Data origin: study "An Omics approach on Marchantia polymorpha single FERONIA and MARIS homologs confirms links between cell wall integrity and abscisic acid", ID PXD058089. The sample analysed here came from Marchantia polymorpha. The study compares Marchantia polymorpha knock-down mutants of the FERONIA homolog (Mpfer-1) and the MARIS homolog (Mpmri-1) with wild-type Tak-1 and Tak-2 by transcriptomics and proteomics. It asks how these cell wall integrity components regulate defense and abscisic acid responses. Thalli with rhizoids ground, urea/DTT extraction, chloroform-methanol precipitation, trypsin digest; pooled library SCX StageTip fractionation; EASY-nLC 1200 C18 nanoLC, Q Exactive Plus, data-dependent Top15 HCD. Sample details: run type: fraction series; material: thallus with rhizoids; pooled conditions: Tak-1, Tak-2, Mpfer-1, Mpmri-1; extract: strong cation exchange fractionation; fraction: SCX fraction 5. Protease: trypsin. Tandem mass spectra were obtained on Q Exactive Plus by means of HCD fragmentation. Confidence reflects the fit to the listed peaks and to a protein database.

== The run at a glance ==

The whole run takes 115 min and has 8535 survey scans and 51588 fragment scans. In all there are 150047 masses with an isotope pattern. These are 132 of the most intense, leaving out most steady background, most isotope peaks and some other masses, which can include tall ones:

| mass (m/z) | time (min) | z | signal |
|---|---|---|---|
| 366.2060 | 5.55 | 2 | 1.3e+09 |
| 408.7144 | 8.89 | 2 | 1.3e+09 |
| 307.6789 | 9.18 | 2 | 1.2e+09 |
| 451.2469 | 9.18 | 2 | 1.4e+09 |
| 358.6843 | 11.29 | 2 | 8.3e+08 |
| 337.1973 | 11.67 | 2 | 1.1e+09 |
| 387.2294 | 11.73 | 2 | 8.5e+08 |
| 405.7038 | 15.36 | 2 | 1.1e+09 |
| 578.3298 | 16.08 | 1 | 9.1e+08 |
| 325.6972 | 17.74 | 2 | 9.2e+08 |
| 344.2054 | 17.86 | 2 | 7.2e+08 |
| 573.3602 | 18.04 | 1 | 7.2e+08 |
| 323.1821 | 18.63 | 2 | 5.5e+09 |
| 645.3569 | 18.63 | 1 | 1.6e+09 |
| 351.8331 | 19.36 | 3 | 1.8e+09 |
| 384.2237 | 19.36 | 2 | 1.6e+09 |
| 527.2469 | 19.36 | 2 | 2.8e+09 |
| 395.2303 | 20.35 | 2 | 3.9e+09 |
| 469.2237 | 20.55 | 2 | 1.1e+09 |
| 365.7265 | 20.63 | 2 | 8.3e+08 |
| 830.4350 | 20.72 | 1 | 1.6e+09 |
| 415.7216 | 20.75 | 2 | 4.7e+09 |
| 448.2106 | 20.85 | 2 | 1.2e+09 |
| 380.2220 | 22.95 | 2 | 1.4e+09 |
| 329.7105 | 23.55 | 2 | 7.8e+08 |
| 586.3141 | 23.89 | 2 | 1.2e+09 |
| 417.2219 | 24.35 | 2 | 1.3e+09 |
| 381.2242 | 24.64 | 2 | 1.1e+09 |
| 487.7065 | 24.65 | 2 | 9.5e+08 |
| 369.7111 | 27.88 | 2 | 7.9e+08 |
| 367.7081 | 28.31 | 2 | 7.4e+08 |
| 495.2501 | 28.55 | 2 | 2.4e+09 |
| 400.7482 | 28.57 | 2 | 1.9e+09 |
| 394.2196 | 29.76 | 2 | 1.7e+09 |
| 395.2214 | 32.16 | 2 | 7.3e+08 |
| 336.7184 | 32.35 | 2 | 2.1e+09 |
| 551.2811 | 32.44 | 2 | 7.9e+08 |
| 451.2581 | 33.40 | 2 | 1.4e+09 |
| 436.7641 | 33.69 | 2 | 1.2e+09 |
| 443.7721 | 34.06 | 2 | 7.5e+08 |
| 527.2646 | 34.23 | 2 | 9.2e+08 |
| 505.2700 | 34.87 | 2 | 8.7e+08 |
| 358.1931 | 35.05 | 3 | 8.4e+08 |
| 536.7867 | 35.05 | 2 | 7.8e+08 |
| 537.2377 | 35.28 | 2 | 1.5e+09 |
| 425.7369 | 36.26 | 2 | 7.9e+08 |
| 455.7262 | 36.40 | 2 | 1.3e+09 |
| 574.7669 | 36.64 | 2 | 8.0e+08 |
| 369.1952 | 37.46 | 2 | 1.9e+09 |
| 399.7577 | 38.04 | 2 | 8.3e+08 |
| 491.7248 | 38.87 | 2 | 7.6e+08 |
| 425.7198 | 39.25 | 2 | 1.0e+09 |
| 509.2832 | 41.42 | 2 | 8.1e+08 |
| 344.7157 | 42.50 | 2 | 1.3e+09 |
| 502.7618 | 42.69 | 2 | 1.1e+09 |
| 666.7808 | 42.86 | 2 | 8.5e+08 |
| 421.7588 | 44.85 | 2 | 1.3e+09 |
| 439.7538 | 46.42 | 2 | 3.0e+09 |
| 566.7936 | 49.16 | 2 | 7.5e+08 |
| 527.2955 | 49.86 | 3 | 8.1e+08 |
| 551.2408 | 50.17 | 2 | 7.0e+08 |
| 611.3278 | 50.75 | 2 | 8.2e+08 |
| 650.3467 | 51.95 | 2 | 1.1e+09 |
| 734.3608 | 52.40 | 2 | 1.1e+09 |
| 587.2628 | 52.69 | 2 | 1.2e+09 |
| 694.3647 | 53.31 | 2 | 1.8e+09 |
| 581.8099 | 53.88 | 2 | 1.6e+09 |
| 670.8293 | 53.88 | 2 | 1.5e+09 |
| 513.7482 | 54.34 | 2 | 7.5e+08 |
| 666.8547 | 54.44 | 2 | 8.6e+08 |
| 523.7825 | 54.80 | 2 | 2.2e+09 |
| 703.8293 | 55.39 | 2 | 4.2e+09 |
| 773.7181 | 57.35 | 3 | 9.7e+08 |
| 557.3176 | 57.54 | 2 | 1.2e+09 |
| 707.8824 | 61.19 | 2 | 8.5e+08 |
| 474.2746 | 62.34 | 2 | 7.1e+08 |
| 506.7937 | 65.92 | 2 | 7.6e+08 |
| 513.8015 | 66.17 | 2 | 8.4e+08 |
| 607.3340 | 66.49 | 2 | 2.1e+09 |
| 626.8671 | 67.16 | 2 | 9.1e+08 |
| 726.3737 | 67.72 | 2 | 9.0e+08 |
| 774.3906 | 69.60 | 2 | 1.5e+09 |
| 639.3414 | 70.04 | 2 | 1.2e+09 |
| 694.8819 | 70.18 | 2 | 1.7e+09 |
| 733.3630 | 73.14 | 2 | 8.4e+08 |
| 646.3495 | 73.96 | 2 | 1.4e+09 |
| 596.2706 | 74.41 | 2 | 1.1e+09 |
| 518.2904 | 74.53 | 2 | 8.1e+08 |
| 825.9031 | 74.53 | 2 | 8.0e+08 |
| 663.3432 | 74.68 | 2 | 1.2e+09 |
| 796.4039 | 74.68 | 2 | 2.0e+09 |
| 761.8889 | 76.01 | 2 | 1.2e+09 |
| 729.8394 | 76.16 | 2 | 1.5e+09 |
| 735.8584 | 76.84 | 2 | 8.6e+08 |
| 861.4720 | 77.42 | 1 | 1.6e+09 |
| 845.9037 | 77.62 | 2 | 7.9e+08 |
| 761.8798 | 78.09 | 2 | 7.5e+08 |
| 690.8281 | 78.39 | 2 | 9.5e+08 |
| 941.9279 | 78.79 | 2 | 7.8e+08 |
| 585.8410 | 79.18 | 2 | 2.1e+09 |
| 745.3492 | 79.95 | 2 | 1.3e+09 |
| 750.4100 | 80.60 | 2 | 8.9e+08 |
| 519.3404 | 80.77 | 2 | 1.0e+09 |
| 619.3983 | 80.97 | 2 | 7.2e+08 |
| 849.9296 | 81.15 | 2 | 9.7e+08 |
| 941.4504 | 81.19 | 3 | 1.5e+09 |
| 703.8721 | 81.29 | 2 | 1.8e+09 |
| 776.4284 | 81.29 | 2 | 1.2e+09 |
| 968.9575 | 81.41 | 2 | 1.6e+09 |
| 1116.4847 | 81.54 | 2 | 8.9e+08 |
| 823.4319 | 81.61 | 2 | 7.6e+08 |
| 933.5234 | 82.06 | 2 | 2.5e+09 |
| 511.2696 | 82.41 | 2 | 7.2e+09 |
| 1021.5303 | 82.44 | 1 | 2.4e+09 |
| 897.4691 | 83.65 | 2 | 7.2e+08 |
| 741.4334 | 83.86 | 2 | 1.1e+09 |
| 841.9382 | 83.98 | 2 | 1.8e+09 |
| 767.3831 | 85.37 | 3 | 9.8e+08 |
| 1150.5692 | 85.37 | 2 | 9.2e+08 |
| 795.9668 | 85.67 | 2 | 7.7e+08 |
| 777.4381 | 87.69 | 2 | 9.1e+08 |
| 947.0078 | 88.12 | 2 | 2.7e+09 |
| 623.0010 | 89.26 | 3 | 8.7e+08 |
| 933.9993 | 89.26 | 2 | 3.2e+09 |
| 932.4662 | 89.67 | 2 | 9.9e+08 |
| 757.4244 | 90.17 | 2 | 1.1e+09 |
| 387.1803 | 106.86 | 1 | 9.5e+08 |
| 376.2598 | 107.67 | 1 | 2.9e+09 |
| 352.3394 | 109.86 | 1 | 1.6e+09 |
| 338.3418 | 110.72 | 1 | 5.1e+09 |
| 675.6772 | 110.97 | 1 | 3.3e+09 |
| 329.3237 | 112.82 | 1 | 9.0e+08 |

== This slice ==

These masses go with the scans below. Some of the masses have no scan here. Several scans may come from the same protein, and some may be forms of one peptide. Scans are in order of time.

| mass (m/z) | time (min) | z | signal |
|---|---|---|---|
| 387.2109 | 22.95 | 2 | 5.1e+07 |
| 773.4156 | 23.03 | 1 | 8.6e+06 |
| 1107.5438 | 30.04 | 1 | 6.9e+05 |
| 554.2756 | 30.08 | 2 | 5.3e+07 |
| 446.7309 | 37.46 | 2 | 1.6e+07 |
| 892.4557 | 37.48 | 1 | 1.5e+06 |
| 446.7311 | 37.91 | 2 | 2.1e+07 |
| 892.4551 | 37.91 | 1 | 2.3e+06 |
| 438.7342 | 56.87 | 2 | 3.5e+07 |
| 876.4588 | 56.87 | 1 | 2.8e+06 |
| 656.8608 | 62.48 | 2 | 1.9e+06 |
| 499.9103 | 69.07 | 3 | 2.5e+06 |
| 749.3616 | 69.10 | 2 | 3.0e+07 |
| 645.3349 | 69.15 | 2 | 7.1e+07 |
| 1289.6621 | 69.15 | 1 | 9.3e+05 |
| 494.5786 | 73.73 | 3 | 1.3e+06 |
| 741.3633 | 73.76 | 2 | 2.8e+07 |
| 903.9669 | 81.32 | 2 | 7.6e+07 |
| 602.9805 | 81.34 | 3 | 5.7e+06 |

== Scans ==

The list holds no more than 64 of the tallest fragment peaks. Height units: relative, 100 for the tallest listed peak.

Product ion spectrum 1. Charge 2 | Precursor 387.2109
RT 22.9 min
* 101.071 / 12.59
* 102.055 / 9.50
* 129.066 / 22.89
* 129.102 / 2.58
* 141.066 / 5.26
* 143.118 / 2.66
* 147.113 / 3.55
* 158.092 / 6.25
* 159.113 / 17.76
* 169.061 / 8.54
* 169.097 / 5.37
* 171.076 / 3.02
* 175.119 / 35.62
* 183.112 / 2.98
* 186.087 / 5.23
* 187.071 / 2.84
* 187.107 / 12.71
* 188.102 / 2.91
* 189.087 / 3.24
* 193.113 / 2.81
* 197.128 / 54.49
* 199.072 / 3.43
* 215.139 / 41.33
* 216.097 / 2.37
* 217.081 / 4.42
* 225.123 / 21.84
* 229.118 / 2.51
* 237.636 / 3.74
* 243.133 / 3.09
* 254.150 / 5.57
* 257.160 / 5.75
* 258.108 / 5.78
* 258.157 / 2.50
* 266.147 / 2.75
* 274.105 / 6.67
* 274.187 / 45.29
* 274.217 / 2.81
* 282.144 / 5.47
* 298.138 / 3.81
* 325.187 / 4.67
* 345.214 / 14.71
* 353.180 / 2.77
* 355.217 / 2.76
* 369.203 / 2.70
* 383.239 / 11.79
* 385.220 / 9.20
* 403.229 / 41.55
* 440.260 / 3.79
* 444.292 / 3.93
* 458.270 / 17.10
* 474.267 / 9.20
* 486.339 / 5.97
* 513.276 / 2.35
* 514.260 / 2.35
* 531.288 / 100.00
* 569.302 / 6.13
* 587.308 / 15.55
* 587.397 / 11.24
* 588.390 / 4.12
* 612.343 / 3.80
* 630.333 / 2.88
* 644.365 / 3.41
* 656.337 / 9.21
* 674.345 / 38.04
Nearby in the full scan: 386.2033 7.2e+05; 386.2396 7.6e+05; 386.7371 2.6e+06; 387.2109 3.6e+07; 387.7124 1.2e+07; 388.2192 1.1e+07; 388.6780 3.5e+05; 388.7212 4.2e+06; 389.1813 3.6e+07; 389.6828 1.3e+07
Assigned peaks:
* 175.12 = y1 +R
* 274.19 = y2 +V
* 403.23 = y3 +E
* 474.27 = y4 +A
* 237.64 = y4^2
* 531.29 = y5 +G
* 266.15 = y5^2
* 644.37 = y6 +L
* 243.13 = b2 +EL
* 158.09 = y1-NH3
* 257.16 = y2-NH3
* 385.22 = y3-H2O
* 513.28 = y5-H2O
* 514.26 = y5-NH3
* 225.12 = b2-H2O
* 282.14 = b3-H2O
* 353.18 = b4-H2O
* 102.06 = a1
* 215.14 = a2
* 101.07 = int. GA-CO
* 129.07 = int. GA
* 229.12 = int. EV
* 258.11 = int. GAE
Rank 1: ELGAEVR
Reliability: 99%
From: Allene oxide synthase (AXG93_1748s1120, A0A176VJS1)

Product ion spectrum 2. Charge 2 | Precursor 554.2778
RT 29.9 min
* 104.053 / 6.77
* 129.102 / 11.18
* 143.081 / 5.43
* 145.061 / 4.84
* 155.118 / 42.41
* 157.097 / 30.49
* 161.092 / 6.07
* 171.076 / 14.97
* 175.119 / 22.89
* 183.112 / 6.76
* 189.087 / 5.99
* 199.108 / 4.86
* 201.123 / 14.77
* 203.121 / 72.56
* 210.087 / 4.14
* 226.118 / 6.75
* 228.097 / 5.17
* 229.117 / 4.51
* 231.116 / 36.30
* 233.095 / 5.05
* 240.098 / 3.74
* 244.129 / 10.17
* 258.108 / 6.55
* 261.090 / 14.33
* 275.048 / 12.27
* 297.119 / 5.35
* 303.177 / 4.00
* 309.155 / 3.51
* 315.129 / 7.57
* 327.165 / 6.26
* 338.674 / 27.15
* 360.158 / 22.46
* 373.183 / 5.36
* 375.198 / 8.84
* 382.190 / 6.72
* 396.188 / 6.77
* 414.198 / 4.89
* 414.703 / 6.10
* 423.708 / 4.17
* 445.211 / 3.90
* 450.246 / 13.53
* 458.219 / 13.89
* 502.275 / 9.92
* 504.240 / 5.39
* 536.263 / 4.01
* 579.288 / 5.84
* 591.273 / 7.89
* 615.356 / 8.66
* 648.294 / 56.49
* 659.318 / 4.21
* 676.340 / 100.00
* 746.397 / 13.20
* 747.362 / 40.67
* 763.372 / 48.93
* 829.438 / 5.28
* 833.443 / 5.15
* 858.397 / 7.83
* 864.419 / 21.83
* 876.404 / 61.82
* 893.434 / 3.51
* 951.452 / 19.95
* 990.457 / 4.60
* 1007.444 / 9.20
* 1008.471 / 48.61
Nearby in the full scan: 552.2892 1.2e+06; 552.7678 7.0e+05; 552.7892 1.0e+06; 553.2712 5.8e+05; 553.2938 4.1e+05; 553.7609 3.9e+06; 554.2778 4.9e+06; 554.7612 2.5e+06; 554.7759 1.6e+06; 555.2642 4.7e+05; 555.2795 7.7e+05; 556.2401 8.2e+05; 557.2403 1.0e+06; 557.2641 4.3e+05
Assigned peaks:
* 175.12 = y1 +R
* 303.18 = y2 +Q
* 450.25 = y3 +F
* 579.29 = y4 +E
* 676.34 = y5 +P
* 338.67 = y5^2
* 763.37 = y6 +S
* 382.19 = y6^2
* 864.42 = y7 +T
* 951.45 = y8 +S
* 1008.47 = y9 +G
* 157.10 = b2 +VG
* 244.13 = b3 +S
* 659.32 = y5-NH3
* 373.18 = y6-H2O^2
* 423.71 = y7-H2O^2
* 990.46 = y9-H2O
* 226.12 = b3-H2O
* 327.17 = b4-H2O
* 414.20 = b5-H2O
* 129.10 = a2
* 145.06 = int. GS
* 161.09 = int. ST-CO
* 171.08 = int. ST-H2O
* 189.09 = int. ST
Rank 1: VGSTSPEFQR
Reliability: 99%
From: Allene oxide synthase (AXG93_1748s1120, A0A176VJS1)
Looks chimeric with: NTM(ox)MINAAAR (2+), giving y5 502.28, y6 615.36, y7 746.40, y8 893.43

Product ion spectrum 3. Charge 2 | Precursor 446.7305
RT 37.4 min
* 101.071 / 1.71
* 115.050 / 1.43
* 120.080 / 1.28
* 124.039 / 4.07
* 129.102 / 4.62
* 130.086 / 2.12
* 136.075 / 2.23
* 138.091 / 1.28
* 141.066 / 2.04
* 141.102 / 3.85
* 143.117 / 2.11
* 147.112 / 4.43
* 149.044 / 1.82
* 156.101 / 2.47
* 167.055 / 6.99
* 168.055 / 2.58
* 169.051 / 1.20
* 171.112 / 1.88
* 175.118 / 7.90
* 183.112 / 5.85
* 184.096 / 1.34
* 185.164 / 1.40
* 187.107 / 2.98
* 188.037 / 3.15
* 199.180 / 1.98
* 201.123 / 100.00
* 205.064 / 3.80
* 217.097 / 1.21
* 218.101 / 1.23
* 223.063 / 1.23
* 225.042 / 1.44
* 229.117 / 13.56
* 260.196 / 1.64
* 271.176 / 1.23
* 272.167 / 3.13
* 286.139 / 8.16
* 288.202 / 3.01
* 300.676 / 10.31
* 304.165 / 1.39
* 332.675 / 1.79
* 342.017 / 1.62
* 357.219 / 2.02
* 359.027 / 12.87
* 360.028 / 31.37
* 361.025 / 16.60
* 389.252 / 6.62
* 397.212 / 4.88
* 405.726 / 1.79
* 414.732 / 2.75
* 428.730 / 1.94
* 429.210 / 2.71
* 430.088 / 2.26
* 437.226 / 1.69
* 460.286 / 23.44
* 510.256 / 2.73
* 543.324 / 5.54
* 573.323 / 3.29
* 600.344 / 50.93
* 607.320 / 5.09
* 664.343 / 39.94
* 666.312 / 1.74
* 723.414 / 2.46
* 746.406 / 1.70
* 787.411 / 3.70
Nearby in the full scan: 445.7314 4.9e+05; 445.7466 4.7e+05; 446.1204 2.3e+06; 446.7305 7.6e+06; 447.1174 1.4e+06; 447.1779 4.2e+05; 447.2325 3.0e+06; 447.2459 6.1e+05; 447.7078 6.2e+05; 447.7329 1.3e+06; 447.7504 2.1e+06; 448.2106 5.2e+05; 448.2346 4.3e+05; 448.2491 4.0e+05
Assigned peaks:
* 175.12 = y1 +R
* 288.20 = y2 +L
* 389.25 = y3 +T
* 460.29 = y4 +A
* 607.32 = y5 +M(ox)
* 304.17 = y5^2
* 664.34 = y6 +G
* 332.68 = y6^2
* 229.12 = b2 +DL
* 286.14 = b3 +G
* 271.18 = y2-NH3
* 543.32 = y5-CH4SO
* 272.17 = y5-CH4SO^2
* 600.34 = y6-CH4SO
* 300.68 = y6-CH4SO^2
* 201.12 = a2
* 414.73 = precursor-CH4SO^2
* 143.12 = int. LG-CO
* 171.11 = int. LG
* 205.06 = int. GM(ox)
Rank 1: DLGM(ox)ATLR
Reliability: 99%
From: Allene oxide synthase (AXG93_1748s1120, A0A176VJS1)

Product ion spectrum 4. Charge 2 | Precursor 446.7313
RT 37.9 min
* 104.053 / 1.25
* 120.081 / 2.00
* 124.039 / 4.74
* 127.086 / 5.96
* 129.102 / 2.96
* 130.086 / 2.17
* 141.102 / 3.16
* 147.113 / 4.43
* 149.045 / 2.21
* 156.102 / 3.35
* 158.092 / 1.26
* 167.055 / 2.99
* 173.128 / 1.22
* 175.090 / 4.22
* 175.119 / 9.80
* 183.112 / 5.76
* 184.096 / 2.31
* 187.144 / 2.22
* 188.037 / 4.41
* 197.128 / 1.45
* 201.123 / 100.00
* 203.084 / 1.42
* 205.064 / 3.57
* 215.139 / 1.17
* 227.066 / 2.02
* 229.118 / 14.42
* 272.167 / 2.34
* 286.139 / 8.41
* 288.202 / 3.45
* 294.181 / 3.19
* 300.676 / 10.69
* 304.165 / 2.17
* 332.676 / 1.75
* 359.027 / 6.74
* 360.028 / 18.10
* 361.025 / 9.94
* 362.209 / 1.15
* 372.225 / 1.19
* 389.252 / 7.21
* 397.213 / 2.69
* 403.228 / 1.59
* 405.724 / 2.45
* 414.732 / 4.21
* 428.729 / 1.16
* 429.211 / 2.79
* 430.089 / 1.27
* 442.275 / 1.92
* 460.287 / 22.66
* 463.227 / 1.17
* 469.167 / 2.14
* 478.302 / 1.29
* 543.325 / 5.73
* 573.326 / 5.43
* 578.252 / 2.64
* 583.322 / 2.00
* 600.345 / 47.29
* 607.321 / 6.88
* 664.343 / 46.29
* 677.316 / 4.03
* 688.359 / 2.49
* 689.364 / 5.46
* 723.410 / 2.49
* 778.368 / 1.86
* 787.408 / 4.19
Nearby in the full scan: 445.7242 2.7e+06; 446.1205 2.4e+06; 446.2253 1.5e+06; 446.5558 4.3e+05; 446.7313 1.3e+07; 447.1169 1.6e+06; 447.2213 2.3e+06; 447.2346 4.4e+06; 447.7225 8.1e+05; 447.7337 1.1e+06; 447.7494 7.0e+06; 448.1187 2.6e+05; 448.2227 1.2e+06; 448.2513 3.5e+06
The same precursor as scan 3. Shared peaks include scan 3's y1, y2, y3, y4, y5, y5^2, y6 and y6^2.
Assigned peaks:
* 175.12 = y1 +R
* 288.20 = y2 +L
* 389.25 = y3 +T
* 460.29 = y4 +A
* 607.32 = y5 +M(ox)
* 304.17 = y5^2
* 664.34 = y6 +G
* 332.68 = y6^2
* 229.12 = b2 +DL
* 286.14 = b3 +G
* 158.09 = y1-NH3
* 372.23 = y3-NH3
* 442.28 = y4-H2O
* 543.33 = y5-CH4SO
* 272.17 = y5-CH4SO^2
* 600.35 = y6-CH4SO
* 300.68 = y6-CH4SO^2
* 201.12 = a2
* 414.73 = precursor-CH4SO^2
* 187.14 = int. TL-CO
* 197.13 = int. TL-H2O
* 205.06 = int. GM(ox)
* 215.14 = int. TL
* 104.05 = imm. M
Rank 1: DLGM(ox)ATLR
Reliability: 99%
From: Allene oxide synthase (AXG93_1748s1120, A0A176VJS1)

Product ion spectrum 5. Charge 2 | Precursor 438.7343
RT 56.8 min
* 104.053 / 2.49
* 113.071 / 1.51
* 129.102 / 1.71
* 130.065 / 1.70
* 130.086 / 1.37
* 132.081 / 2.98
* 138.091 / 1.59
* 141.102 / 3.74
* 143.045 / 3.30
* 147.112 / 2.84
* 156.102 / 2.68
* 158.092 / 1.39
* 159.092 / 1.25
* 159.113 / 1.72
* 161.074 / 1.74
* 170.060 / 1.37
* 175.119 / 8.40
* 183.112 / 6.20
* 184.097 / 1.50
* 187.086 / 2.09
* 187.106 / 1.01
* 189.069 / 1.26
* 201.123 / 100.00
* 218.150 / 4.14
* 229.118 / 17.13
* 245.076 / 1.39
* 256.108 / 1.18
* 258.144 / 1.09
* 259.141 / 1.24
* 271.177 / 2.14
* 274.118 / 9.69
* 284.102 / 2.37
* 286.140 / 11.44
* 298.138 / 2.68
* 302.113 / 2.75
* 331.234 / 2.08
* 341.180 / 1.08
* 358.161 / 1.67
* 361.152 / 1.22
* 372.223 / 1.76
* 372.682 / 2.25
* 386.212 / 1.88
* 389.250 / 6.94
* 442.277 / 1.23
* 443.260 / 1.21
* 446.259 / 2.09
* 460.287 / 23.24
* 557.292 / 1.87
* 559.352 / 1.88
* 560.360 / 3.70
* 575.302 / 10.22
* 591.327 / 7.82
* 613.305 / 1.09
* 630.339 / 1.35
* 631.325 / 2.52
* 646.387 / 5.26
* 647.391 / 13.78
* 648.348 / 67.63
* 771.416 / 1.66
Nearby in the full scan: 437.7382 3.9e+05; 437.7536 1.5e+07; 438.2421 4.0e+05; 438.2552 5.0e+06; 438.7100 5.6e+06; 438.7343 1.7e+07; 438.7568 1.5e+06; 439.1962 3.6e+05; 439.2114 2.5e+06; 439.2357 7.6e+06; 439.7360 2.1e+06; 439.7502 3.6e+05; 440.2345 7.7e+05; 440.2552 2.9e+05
Compared with scan 3, the neutral mass is about 15.99 Da lighter. Recurring here: that scan's b2, b3, y1, y3 and y4. Moved by the same mass: that scan's y5 to 591.33, y6 to 648.35.
Assigned peaks:
* 175.12 = y1 +R
* 389.25 = y3 +TL
* 460.29 = y4 +A
* 591.33 = y5 +M
* 648.35 = y6 +G
* 229.12 = b2 +DL
* 286.14 = b3 +G
* 158.09 = y1-NH3
* 271.18 = y2-NH3
* 372.22 = y3-NH3
* 442.28 = y4-H2O
* 443.26 = y4-NH3
* 630.34 = y6-H2O
* 631.33 = y6-NH3
* 201.12 = a2
* 258.14 = a3
* 161.07 = int. GM-CO
* 189.07 = int. GM
* 361.15 = int. GMAT
* 104.05 = imm. M
Rank 1: DLGMATLR
Reliability: 99%
From: Allene oxide synthase (AXG93_1748s1120, A0A176VJS1)

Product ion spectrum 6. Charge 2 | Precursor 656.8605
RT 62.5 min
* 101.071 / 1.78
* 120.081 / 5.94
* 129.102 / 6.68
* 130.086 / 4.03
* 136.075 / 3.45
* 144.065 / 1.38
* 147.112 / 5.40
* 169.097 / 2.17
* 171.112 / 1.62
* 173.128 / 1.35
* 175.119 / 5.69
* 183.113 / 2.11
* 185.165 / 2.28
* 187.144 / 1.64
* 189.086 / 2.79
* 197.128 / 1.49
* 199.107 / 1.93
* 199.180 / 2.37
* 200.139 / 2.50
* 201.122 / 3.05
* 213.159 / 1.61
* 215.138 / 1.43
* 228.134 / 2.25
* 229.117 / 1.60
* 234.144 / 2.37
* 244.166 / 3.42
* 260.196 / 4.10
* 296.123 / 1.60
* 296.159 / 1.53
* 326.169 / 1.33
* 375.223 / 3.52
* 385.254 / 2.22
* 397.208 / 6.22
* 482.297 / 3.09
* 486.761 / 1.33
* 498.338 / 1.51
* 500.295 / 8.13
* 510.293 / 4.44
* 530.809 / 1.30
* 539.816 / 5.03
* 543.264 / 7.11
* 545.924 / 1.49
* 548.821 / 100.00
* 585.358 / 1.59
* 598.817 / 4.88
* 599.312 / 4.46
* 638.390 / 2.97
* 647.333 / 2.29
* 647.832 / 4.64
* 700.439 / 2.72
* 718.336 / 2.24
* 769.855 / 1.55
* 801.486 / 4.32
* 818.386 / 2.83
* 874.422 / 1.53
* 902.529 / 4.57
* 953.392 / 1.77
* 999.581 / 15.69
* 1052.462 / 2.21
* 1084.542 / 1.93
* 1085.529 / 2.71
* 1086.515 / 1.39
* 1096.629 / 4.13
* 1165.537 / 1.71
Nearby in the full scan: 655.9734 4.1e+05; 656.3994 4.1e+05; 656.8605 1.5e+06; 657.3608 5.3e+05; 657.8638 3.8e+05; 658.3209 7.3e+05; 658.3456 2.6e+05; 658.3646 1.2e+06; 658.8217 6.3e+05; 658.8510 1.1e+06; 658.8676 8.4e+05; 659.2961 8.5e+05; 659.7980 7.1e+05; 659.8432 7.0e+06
Assigned peaks:
* 175.12 = y1 +R
* 385.25 = y3 +PL
* 498.34 = y4 +L
* 700.44 = y6 +TT
* 801.49 = y7 +T
* 902.53 = y8 +T
* 999.58 = y9 +P
* 500.30 = y9^2
* 1096.63 = y10 +P
* 548.82 = y10^2
* 539.82 = y10-H2O^2
* 296.12 = b3-H2O
* 189.09 = a2
* 171.11 = int. TP-CO
* 187.14 = int. TL-CO
* 197.13 = int. TL-H2O
* 199.11 = int. TP
* 215.14 = int. TL
* 296.16 = int. TPP
* 397.21 = int. TPPT
Rank 1: DTPPTTTTLPLR
Reliability: 99%
From: Allene oxide synthase (AXG93_1748s1120, A0A176VJS1)

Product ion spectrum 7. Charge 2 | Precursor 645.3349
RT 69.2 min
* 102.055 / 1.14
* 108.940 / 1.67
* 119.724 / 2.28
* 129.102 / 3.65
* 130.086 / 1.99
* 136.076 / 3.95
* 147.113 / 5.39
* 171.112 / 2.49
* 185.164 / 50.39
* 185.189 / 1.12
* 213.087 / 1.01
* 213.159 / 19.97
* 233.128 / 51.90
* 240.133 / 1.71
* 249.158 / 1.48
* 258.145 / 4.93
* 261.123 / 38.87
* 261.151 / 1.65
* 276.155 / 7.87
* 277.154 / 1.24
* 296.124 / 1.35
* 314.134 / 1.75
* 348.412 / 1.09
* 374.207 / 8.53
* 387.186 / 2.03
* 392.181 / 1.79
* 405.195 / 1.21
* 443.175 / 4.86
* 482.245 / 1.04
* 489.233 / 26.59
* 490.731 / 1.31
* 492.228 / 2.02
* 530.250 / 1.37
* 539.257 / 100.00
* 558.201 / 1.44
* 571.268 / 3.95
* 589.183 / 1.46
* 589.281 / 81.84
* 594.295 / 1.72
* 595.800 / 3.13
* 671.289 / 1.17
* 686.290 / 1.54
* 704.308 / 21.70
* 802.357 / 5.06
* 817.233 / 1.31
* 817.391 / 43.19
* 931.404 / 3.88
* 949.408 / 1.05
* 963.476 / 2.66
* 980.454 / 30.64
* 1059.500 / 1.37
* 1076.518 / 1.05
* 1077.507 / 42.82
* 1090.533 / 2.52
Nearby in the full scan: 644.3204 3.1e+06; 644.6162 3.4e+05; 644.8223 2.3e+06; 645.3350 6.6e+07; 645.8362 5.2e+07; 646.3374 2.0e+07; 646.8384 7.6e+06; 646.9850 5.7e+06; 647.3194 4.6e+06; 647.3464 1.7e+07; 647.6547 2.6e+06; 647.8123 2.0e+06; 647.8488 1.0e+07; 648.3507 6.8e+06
Assigned peaks:
* 147.11 = y1 +K
* 276.16 = y2 +E
* 405.20 = y3 +E
* 492.23 = y4 +S
* 589.28 = y5 +P
* 704.31 = y6 +D
* 817.39 = y7 +L
* 980.45 = y8 +Y
* 490.73 = y8^2
* 1077.51 = y9 +P
* 539.26 = y9^2
* 595.80 = y10^2 +L
* 213.16 = b2 +VL
* 129.10 = y1-H2O
* 130.09 = y1-NH3
* 258.15 = y2-H2O
* 387.19 = y3-H2O
* 571.27 = y5-H2O
* 1059.50 = y9-H2O
* 530.25 = y9-H2O^2
* 185.16 = a2
* 213.09 = int. DP
* 233.13 = int. PY-CO
* 249.16 = int. YL-CO
* 261.12 = int. PY
* 277.15 = int. YL
* 296.12 = int. PSE-H2O
* 314.13 = int. PSE
* 374.21 = int. LPY
* 392.18 = int. YLD
* 443.18 = int. PSEE
* 489.23 = int. PYLD
* 102.06 = imm. E
* 136.08 = imm. Y
Rank 1: VLPYLDPSEEK
Reliability: 99%
From: Allene oxide synthase (AXG93_1748s1120, A0A176VJS1)

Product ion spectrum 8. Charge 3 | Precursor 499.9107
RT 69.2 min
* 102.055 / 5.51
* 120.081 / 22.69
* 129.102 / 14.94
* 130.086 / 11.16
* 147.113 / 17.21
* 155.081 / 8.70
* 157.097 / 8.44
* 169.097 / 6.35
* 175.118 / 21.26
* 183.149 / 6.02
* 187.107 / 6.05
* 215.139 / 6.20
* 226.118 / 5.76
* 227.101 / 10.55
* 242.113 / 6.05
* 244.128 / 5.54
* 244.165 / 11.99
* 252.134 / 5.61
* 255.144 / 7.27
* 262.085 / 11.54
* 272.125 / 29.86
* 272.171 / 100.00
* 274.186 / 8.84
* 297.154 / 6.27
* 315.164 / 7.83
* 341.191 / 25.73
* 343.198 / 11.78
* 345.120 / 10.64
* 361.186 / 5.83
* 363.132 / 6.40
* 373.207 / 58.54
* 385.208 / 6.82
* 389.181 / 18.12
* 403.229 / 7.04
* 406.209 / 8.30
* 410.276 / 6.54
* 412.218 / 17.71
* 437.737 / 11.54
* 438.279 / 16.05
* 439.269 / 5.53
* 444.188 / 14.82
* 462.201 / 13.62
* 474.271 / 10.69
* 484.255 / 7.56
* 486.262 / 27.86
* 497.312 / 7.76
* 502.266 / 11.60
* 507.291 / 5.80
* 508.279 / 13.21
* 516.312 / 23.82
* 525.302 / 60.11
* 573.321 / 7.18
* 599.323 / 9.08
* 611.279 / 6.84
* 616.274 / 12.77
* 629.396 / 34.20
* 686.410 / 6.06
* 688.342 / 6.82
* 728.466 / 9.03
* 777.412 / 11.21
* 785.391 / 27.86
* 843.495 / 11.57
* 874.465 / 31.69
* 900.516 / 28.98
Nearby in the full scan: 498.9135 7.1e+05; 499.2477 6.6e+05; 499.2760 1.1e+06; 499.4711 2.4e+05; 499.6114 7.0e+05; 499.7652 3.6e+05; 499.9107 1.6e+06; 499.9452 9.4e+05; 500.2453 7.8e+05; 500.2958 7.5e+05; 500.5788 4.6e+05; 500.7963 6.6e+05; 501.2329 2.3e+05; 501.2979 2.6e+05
Assigned peaks:
* 175.12 = y1 +R
* 272.17 = y2 +P
* 484.26 = y4 +PD
* 688.34 = y6 +GF
* 785.39 = y7 +P
* 262.09 = b2 +M(ox)N
* 363.13 = b3 +T
* 462.20 = b4 +V
* 616.27 = b6 +PG
* 255.14 = y2-NH3
* 345.12 = b3-H2O
* 444.19 = b4-H2O
* 252.13 = int. PGP
* 406.21 = int. PGPPG
* 611.28 = int. PPGFPD
* 120.08 = imm. F
Rank 1: M(ox)NTVPGPPGFPDPR
Reliability: 99%
From: Allene oxide synthase (AXG93_1748s1120, A0A176VJS1)
Looks chimeric with: DKAPLPPGSFIPEK (3+), giving y1 147.11, b2 244.13, b3 315.16, y3 373.21, b4 412.22, b5 525.30, y7 777.41, y8 874.47

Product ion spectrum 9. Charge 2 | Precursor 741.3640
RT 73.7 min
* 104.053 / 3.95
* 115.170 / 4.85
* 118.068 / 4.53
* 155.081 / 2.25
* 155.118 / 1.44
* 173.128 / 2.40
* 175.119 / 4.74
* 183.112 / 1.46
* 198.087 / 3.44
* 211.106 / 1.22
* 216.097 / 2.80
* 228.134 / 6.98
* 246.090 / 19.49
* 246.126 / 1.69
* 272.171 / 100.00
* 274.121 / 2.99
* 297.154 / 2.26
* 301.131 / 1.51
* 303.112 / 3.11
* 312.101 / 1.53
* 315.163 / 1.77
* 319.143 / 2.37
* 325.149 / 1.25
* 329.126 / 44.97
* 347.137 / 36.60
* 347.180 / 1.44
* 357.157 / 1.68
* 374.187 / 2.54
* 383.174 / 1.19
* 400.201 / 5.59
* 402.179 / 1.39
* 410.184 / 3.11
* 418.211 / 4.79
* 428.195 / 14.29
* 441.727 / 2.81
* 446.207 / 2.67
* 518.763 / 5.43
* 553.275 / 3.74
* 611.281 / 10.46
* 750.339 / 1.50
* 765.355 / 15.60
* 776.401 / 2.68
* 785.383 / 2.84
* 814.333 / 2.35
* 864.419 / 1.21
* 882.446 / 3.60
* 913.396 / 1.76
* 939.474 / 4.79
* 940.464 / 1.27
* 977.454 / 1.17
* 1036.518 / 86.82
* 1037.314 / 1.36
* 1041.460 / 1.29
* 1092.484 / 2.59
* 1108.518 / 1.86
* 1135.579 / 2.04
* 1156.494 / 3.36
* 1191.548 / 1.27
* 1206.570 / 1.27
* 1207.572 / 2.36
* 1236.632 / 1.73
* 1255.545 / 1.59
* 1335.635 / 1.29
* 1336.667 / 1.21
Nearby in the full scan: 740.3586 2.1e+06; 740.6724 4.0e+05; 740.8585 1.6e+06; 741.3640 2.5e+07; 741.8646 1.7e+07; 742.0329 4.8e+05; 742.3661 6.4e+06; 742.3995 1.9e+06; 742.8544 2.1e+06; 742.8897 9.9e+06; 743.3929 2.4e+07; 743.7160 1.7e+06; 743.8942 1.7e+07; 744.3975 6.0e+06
Against scan 8, this peptide measures about 16.00 Da lighter. Recurring here: scan 8's y1 and y2. Shifted by that mass: scan 8's b2 to 246.09, b3 to 347.14, b4 to 446.21.
Assigned peaks:
* 175.12 = y1 +R
* 272.17 = y2 +P
* 882.45 = y8
* 441.73 = y8^2
* 939.47 = y9 +G
* 1036.52 = y10 +P
* 518.76 = y10^2
* 1135.58 = y11 +V
* 1236.63 = y12 +T
* 246.09 = b2 +MN
* 347.14 = b3 +T
* 446.21 = b4 +V
* 329.13 = b3-H2O
* 428.20 = b4-H2O
* 319.14 = a3
* 418.21 = a4
* 155.08 = int. PG
* 198.09 = int. NT-H2O
* 216.10 = int. NT
* 297.15 = int. NTV-H2O
* 315.16 = int. NTV
* 553.28 = int. PGPPGF
* 611.28 = int. PPGFPD
* 104.05 = imm. M
Rank 1: MNTVPGPPGFPDPR
Reliability: 99%
From: Allene oxide synthase (AXG93_1748s1120, A0A176VJS1)

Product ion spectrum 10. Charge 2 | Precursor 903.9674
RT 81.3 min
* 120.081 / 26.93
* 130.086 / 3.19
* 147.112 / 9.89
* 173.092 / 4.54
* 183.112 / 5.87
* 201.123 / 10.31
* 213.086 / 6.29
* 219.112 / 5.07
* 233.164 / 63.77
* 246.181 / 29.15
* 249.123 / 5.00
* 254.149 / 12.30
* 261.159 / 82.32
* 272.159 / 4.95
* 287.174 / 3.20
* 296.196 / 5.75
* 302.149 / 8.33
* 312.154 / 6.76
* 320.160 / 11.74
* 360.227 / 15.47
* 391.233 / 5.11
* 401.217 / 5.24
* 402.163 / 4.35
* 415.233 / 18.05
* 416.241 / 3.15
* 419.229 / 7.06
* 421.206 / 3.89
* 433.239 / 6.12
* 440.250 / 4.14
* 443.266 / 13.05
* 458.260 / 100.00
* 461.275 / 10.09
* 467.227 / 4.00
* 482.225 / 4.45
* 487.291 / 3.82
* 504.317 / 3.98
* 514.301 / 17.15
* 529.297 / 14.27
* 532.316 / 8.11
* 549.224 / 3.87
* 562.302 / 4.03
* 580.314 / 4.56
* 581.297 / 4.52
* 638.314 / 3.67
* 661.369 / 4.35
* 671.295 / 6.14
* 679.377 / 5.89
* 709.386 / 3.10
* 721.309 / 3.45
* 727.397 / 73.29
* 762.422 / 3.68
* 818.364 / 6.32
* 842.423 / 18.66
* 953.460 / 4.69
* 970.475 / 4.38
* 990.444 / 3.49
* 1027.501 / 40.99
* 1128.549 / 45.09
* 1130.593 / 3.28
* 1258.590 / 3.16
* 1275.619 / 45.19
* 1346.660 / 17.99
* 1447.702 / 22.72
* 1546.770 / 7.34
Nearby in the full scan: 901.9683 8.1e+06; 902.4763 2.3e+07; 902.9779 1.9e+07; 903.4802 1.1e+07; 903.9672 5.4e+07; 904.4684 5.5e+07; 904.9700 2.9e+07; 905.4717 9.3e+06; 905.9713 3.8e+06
Assigned peaks:
* 147.11 = y1 +K
* 246.18 = y2 +V
* 458.26 = y4 +PD
* 529.30 = y5 +A
* 727.40 = y7 +PT
* 842.42 = y8 +D
* 970.48 = y9 +Q
* 1027.50 = y10 +G
* 1128.55 = y11 +T
* 1275.62 = y12 +F
* 638.31 = y12^2
* 1346.66 = y13 +A
* 1447.70 = y14 +T
* 1546.77 = y15 +V
* 261.16 = b2 +FI
* 360.23 = b3 +V
* 461.28 = b4 +T
* 532.32 = b5 +A
* 679.38 = b6 +F
* 130.09 = y1-NH3
* 440.25 = y4-H2O
* 709.39 = y7-H2O
* 953.46 = y9-NH3
* 1258.59 = y12-NH3
* 443.27 = b4-H2O
* 514.30 = b5-H2O
* 661.37 = b6-H2O
* 762.42 = b7-H2O
* 233.16 = a2
* 504.32 = a5
* 173.09 = int. TA
* 183.11 = int. VT-H2O
* 201.12 = int. VT
* 213.09 = int. DP
* 219.11 = int. AF
* 249.12 = int. FT
* 254.15 = int. VTA-H2O
* 272.16 = int. VTA
* 302.15 = int. TAF-H2O
* 312.15 = int. PDV
* 320.16 = int. TAF
* 402.16 = int. TGQD
* 419.23 = int. VTAF
* 421.21 = int. TAFT
* 482.23 = int. PTAPD
* 120.08 = imm. F
Rank 1: FIVTAFTGQDPTAPDVK
Reliability: 99%
From: Allene oxide synthase (AXG93_1748s1120, A0A176VJS1)

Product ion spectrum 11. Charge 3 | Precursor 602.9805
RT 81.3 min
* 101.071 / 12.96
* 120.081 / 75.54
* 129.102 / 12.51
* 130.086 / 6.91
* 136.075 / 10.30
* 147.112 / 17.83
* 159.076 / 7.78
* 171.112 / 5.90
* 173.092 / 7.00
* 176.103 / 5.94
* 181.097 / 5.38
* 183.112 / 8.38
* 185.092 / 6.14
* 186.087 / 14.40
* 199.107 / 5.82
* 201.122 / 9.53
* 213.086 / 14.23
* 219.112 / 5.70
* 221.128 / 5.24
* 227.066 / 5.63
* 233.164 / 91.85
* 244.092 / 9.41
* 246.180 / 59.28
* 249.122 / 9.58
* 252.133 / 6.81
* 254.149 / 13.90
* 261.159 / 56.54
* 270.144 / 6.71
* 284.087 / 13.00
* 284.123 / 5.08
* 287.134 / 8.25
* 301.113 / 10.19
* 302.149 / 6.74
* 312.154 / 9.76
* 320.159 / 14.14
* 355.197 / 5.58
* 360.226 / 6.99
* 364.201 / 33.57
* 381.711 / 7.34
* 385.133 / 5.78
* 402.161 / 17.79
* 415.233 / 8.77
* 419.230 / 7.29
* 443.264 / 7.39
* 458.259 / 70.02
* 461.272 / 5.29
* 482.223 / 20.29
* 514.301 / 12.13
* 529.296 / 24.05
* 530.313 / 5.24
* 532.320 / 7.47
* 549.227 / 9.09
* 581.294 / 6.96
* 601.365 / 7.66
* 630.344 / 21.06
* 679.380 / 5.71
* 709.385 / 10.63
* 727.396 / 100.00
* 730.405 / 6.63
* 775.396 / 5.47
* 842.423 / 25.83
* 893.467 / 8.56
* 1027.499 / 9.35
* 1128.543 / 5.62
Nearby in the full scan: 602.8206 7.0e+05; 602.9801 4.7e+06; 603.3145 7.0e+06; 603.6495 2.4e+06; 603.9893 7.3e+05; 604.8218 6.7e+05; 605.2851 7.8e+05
The same neutral mass as scan 10, in a different charge state and at about the same time. Shared peaks include scan 10's y1, y2, y4, y5, y7, y8, y10 and y11.
Assigned peaks:
* 147.11 = y1 +K
* 246.18 = y2 +V
* 458.26 = y4 +PD
* 529.30 = y5 +A
* 630.34 = y6 +T
* 727.40 = y7 +P
* 364.20 = y7^2
* 842.42 = y8 +D
* 1027.50 = y10 +GQ
* 1128.54 = y11 +T
* 261.16 = b2 +FI
* 360.23 = b3 +V
* 461.27 = b4 +T
* 679.38 = b6 +AF
* 129.10 = y1-H2O
* 130.09 = y1-NH3
* 709.39 = y7-H2O
* 355.20 = y7-H2O^2
* 443.26 = b4-H2O
* 514.30 = b5-H2O
* 233.16 = a2
* 159.08 = int. TG
* 171.11 = int. PT-CO
* 173.09 = int. TA
* 181.10 = int. PT-H2O
* 183.11 = int. VT-H2O
* 185.09 = int. DP-CO
* 186.09 = int. GQ
* 199.11 = int. PT
* 201.12 = int. VT
* 213.09 = int. DP
* 219.11 = int. AF
* 221.13 = int. FT-CO
* 244.09 = int. QD
* 249.12 = int. FT
* 252.13 = int. PTA-H2O
* 270.14 = int. PTA
* 284.12 = int. APD
* 287.13 = int. TGQ
* 301.11 = int. GQD
* 302.15 = int. TAF-H2O
* 312.15 = int. PDV
* 320.16 = int. TAF
* 402.16 = int. TGQD
* 419.23 = int. VTAF
* 482.22 = int. PTAPD
* 581.29 = int. PTAPDV
* 101.07 = imm. Q
* 120.08 = imm. F
Rank 1: FIVTAFTGQDPTAPDVK
Reliability: 99%
From: Allene oxide synthase (AXG93_1748s1120, A0A176VJS1)

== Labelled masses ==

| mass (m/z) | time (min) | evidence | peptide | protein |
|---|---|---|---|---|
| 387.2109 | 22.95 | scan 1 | ELGAEVR | Allene oxide synthase (A0A176VJS1) |
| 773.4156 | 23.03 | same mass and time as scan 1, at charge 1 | ELGAEVR | Allene oxide synthase (A0A176VJS1) |
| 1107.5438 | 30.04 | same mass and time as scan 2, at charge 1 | VGSTSPEFQR | Allene oxide synthase (A0A176VJS1) |
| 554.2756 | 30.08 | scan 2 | VGSTSPEFQR | Allene oxide synthase (A0A176VJS1) |
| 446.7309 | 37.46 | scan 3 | DLGM(ox)ATLR | Allene oxide synthase (A0A176VJS1) |
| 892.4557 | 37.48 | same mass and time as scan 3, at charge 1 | DLGM(ox)ATLR | Allene oxide synthase (A0A176VJS1) |
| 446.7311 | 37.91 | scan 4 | DLGM(ox)ATLR | Allene oxide synthase (A0A176VJS1) |
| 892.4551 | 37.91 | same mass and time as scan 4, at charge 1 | DLGM(ox)ATLR | Allene oxide synthase (A0A176VJS1) |
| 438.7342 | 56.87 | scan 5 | DLGMATLR | Allene oxide synthase (A0A176VJS1) |
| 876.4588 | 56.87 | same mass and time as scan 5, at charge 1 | DLGMATLR | Allene oxide synthase (A0A176VJS1) |
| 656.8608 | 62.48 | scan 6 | DTPPTTTTLPLR | Allene oxide synthase (A0A176VJS1) |
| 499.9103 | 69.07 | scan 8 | M(ox)NTVPGPPGFPDPR | Allene oxide synthase (A0A176VJS1) |
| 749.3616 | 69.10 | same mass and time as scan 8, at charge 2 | M(ox)NTVPGPPGFPDPR | Allene oxide synthase (A0A176VJS1) |
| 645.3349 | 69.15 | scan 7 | VLPYLDPSEEK | Allene oxide synthase (A0A176VJS1) |
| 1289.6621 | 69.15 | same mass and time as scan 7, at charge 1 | VLPYLDPSEEK | Allene oxide synthase (A0A176VJS1) |
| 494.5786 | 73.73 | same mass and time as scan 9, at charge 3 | MNTVPGPPGFPDPR | Allene oxide synthase (A0A176VJS1) |
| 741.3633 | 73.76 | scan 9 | MNTVPGPPGFPDPR | Allene oxide synthase (A0A176VJS1) |
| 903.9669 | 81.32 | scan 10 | FIVTAFTGQDPTAPDVK | Allene oxide synthase (A0A176VJS1) |
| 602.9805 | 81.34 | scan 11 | FIVTAFTGQDPTAPDVK | Allene oxide synthase (A0A176VJS1) |

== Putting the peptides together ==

- Scans 1, 2, 3, 4, 5, 6, 7, 8, 9, 10 and 11: 7 peptides of Allene oxide synthase (AXG93_1748s1120, A0A176VJS1). These scans cover residues 73-84, 128-141, 182-192, 241-265 and 376-392 of its 619 residues.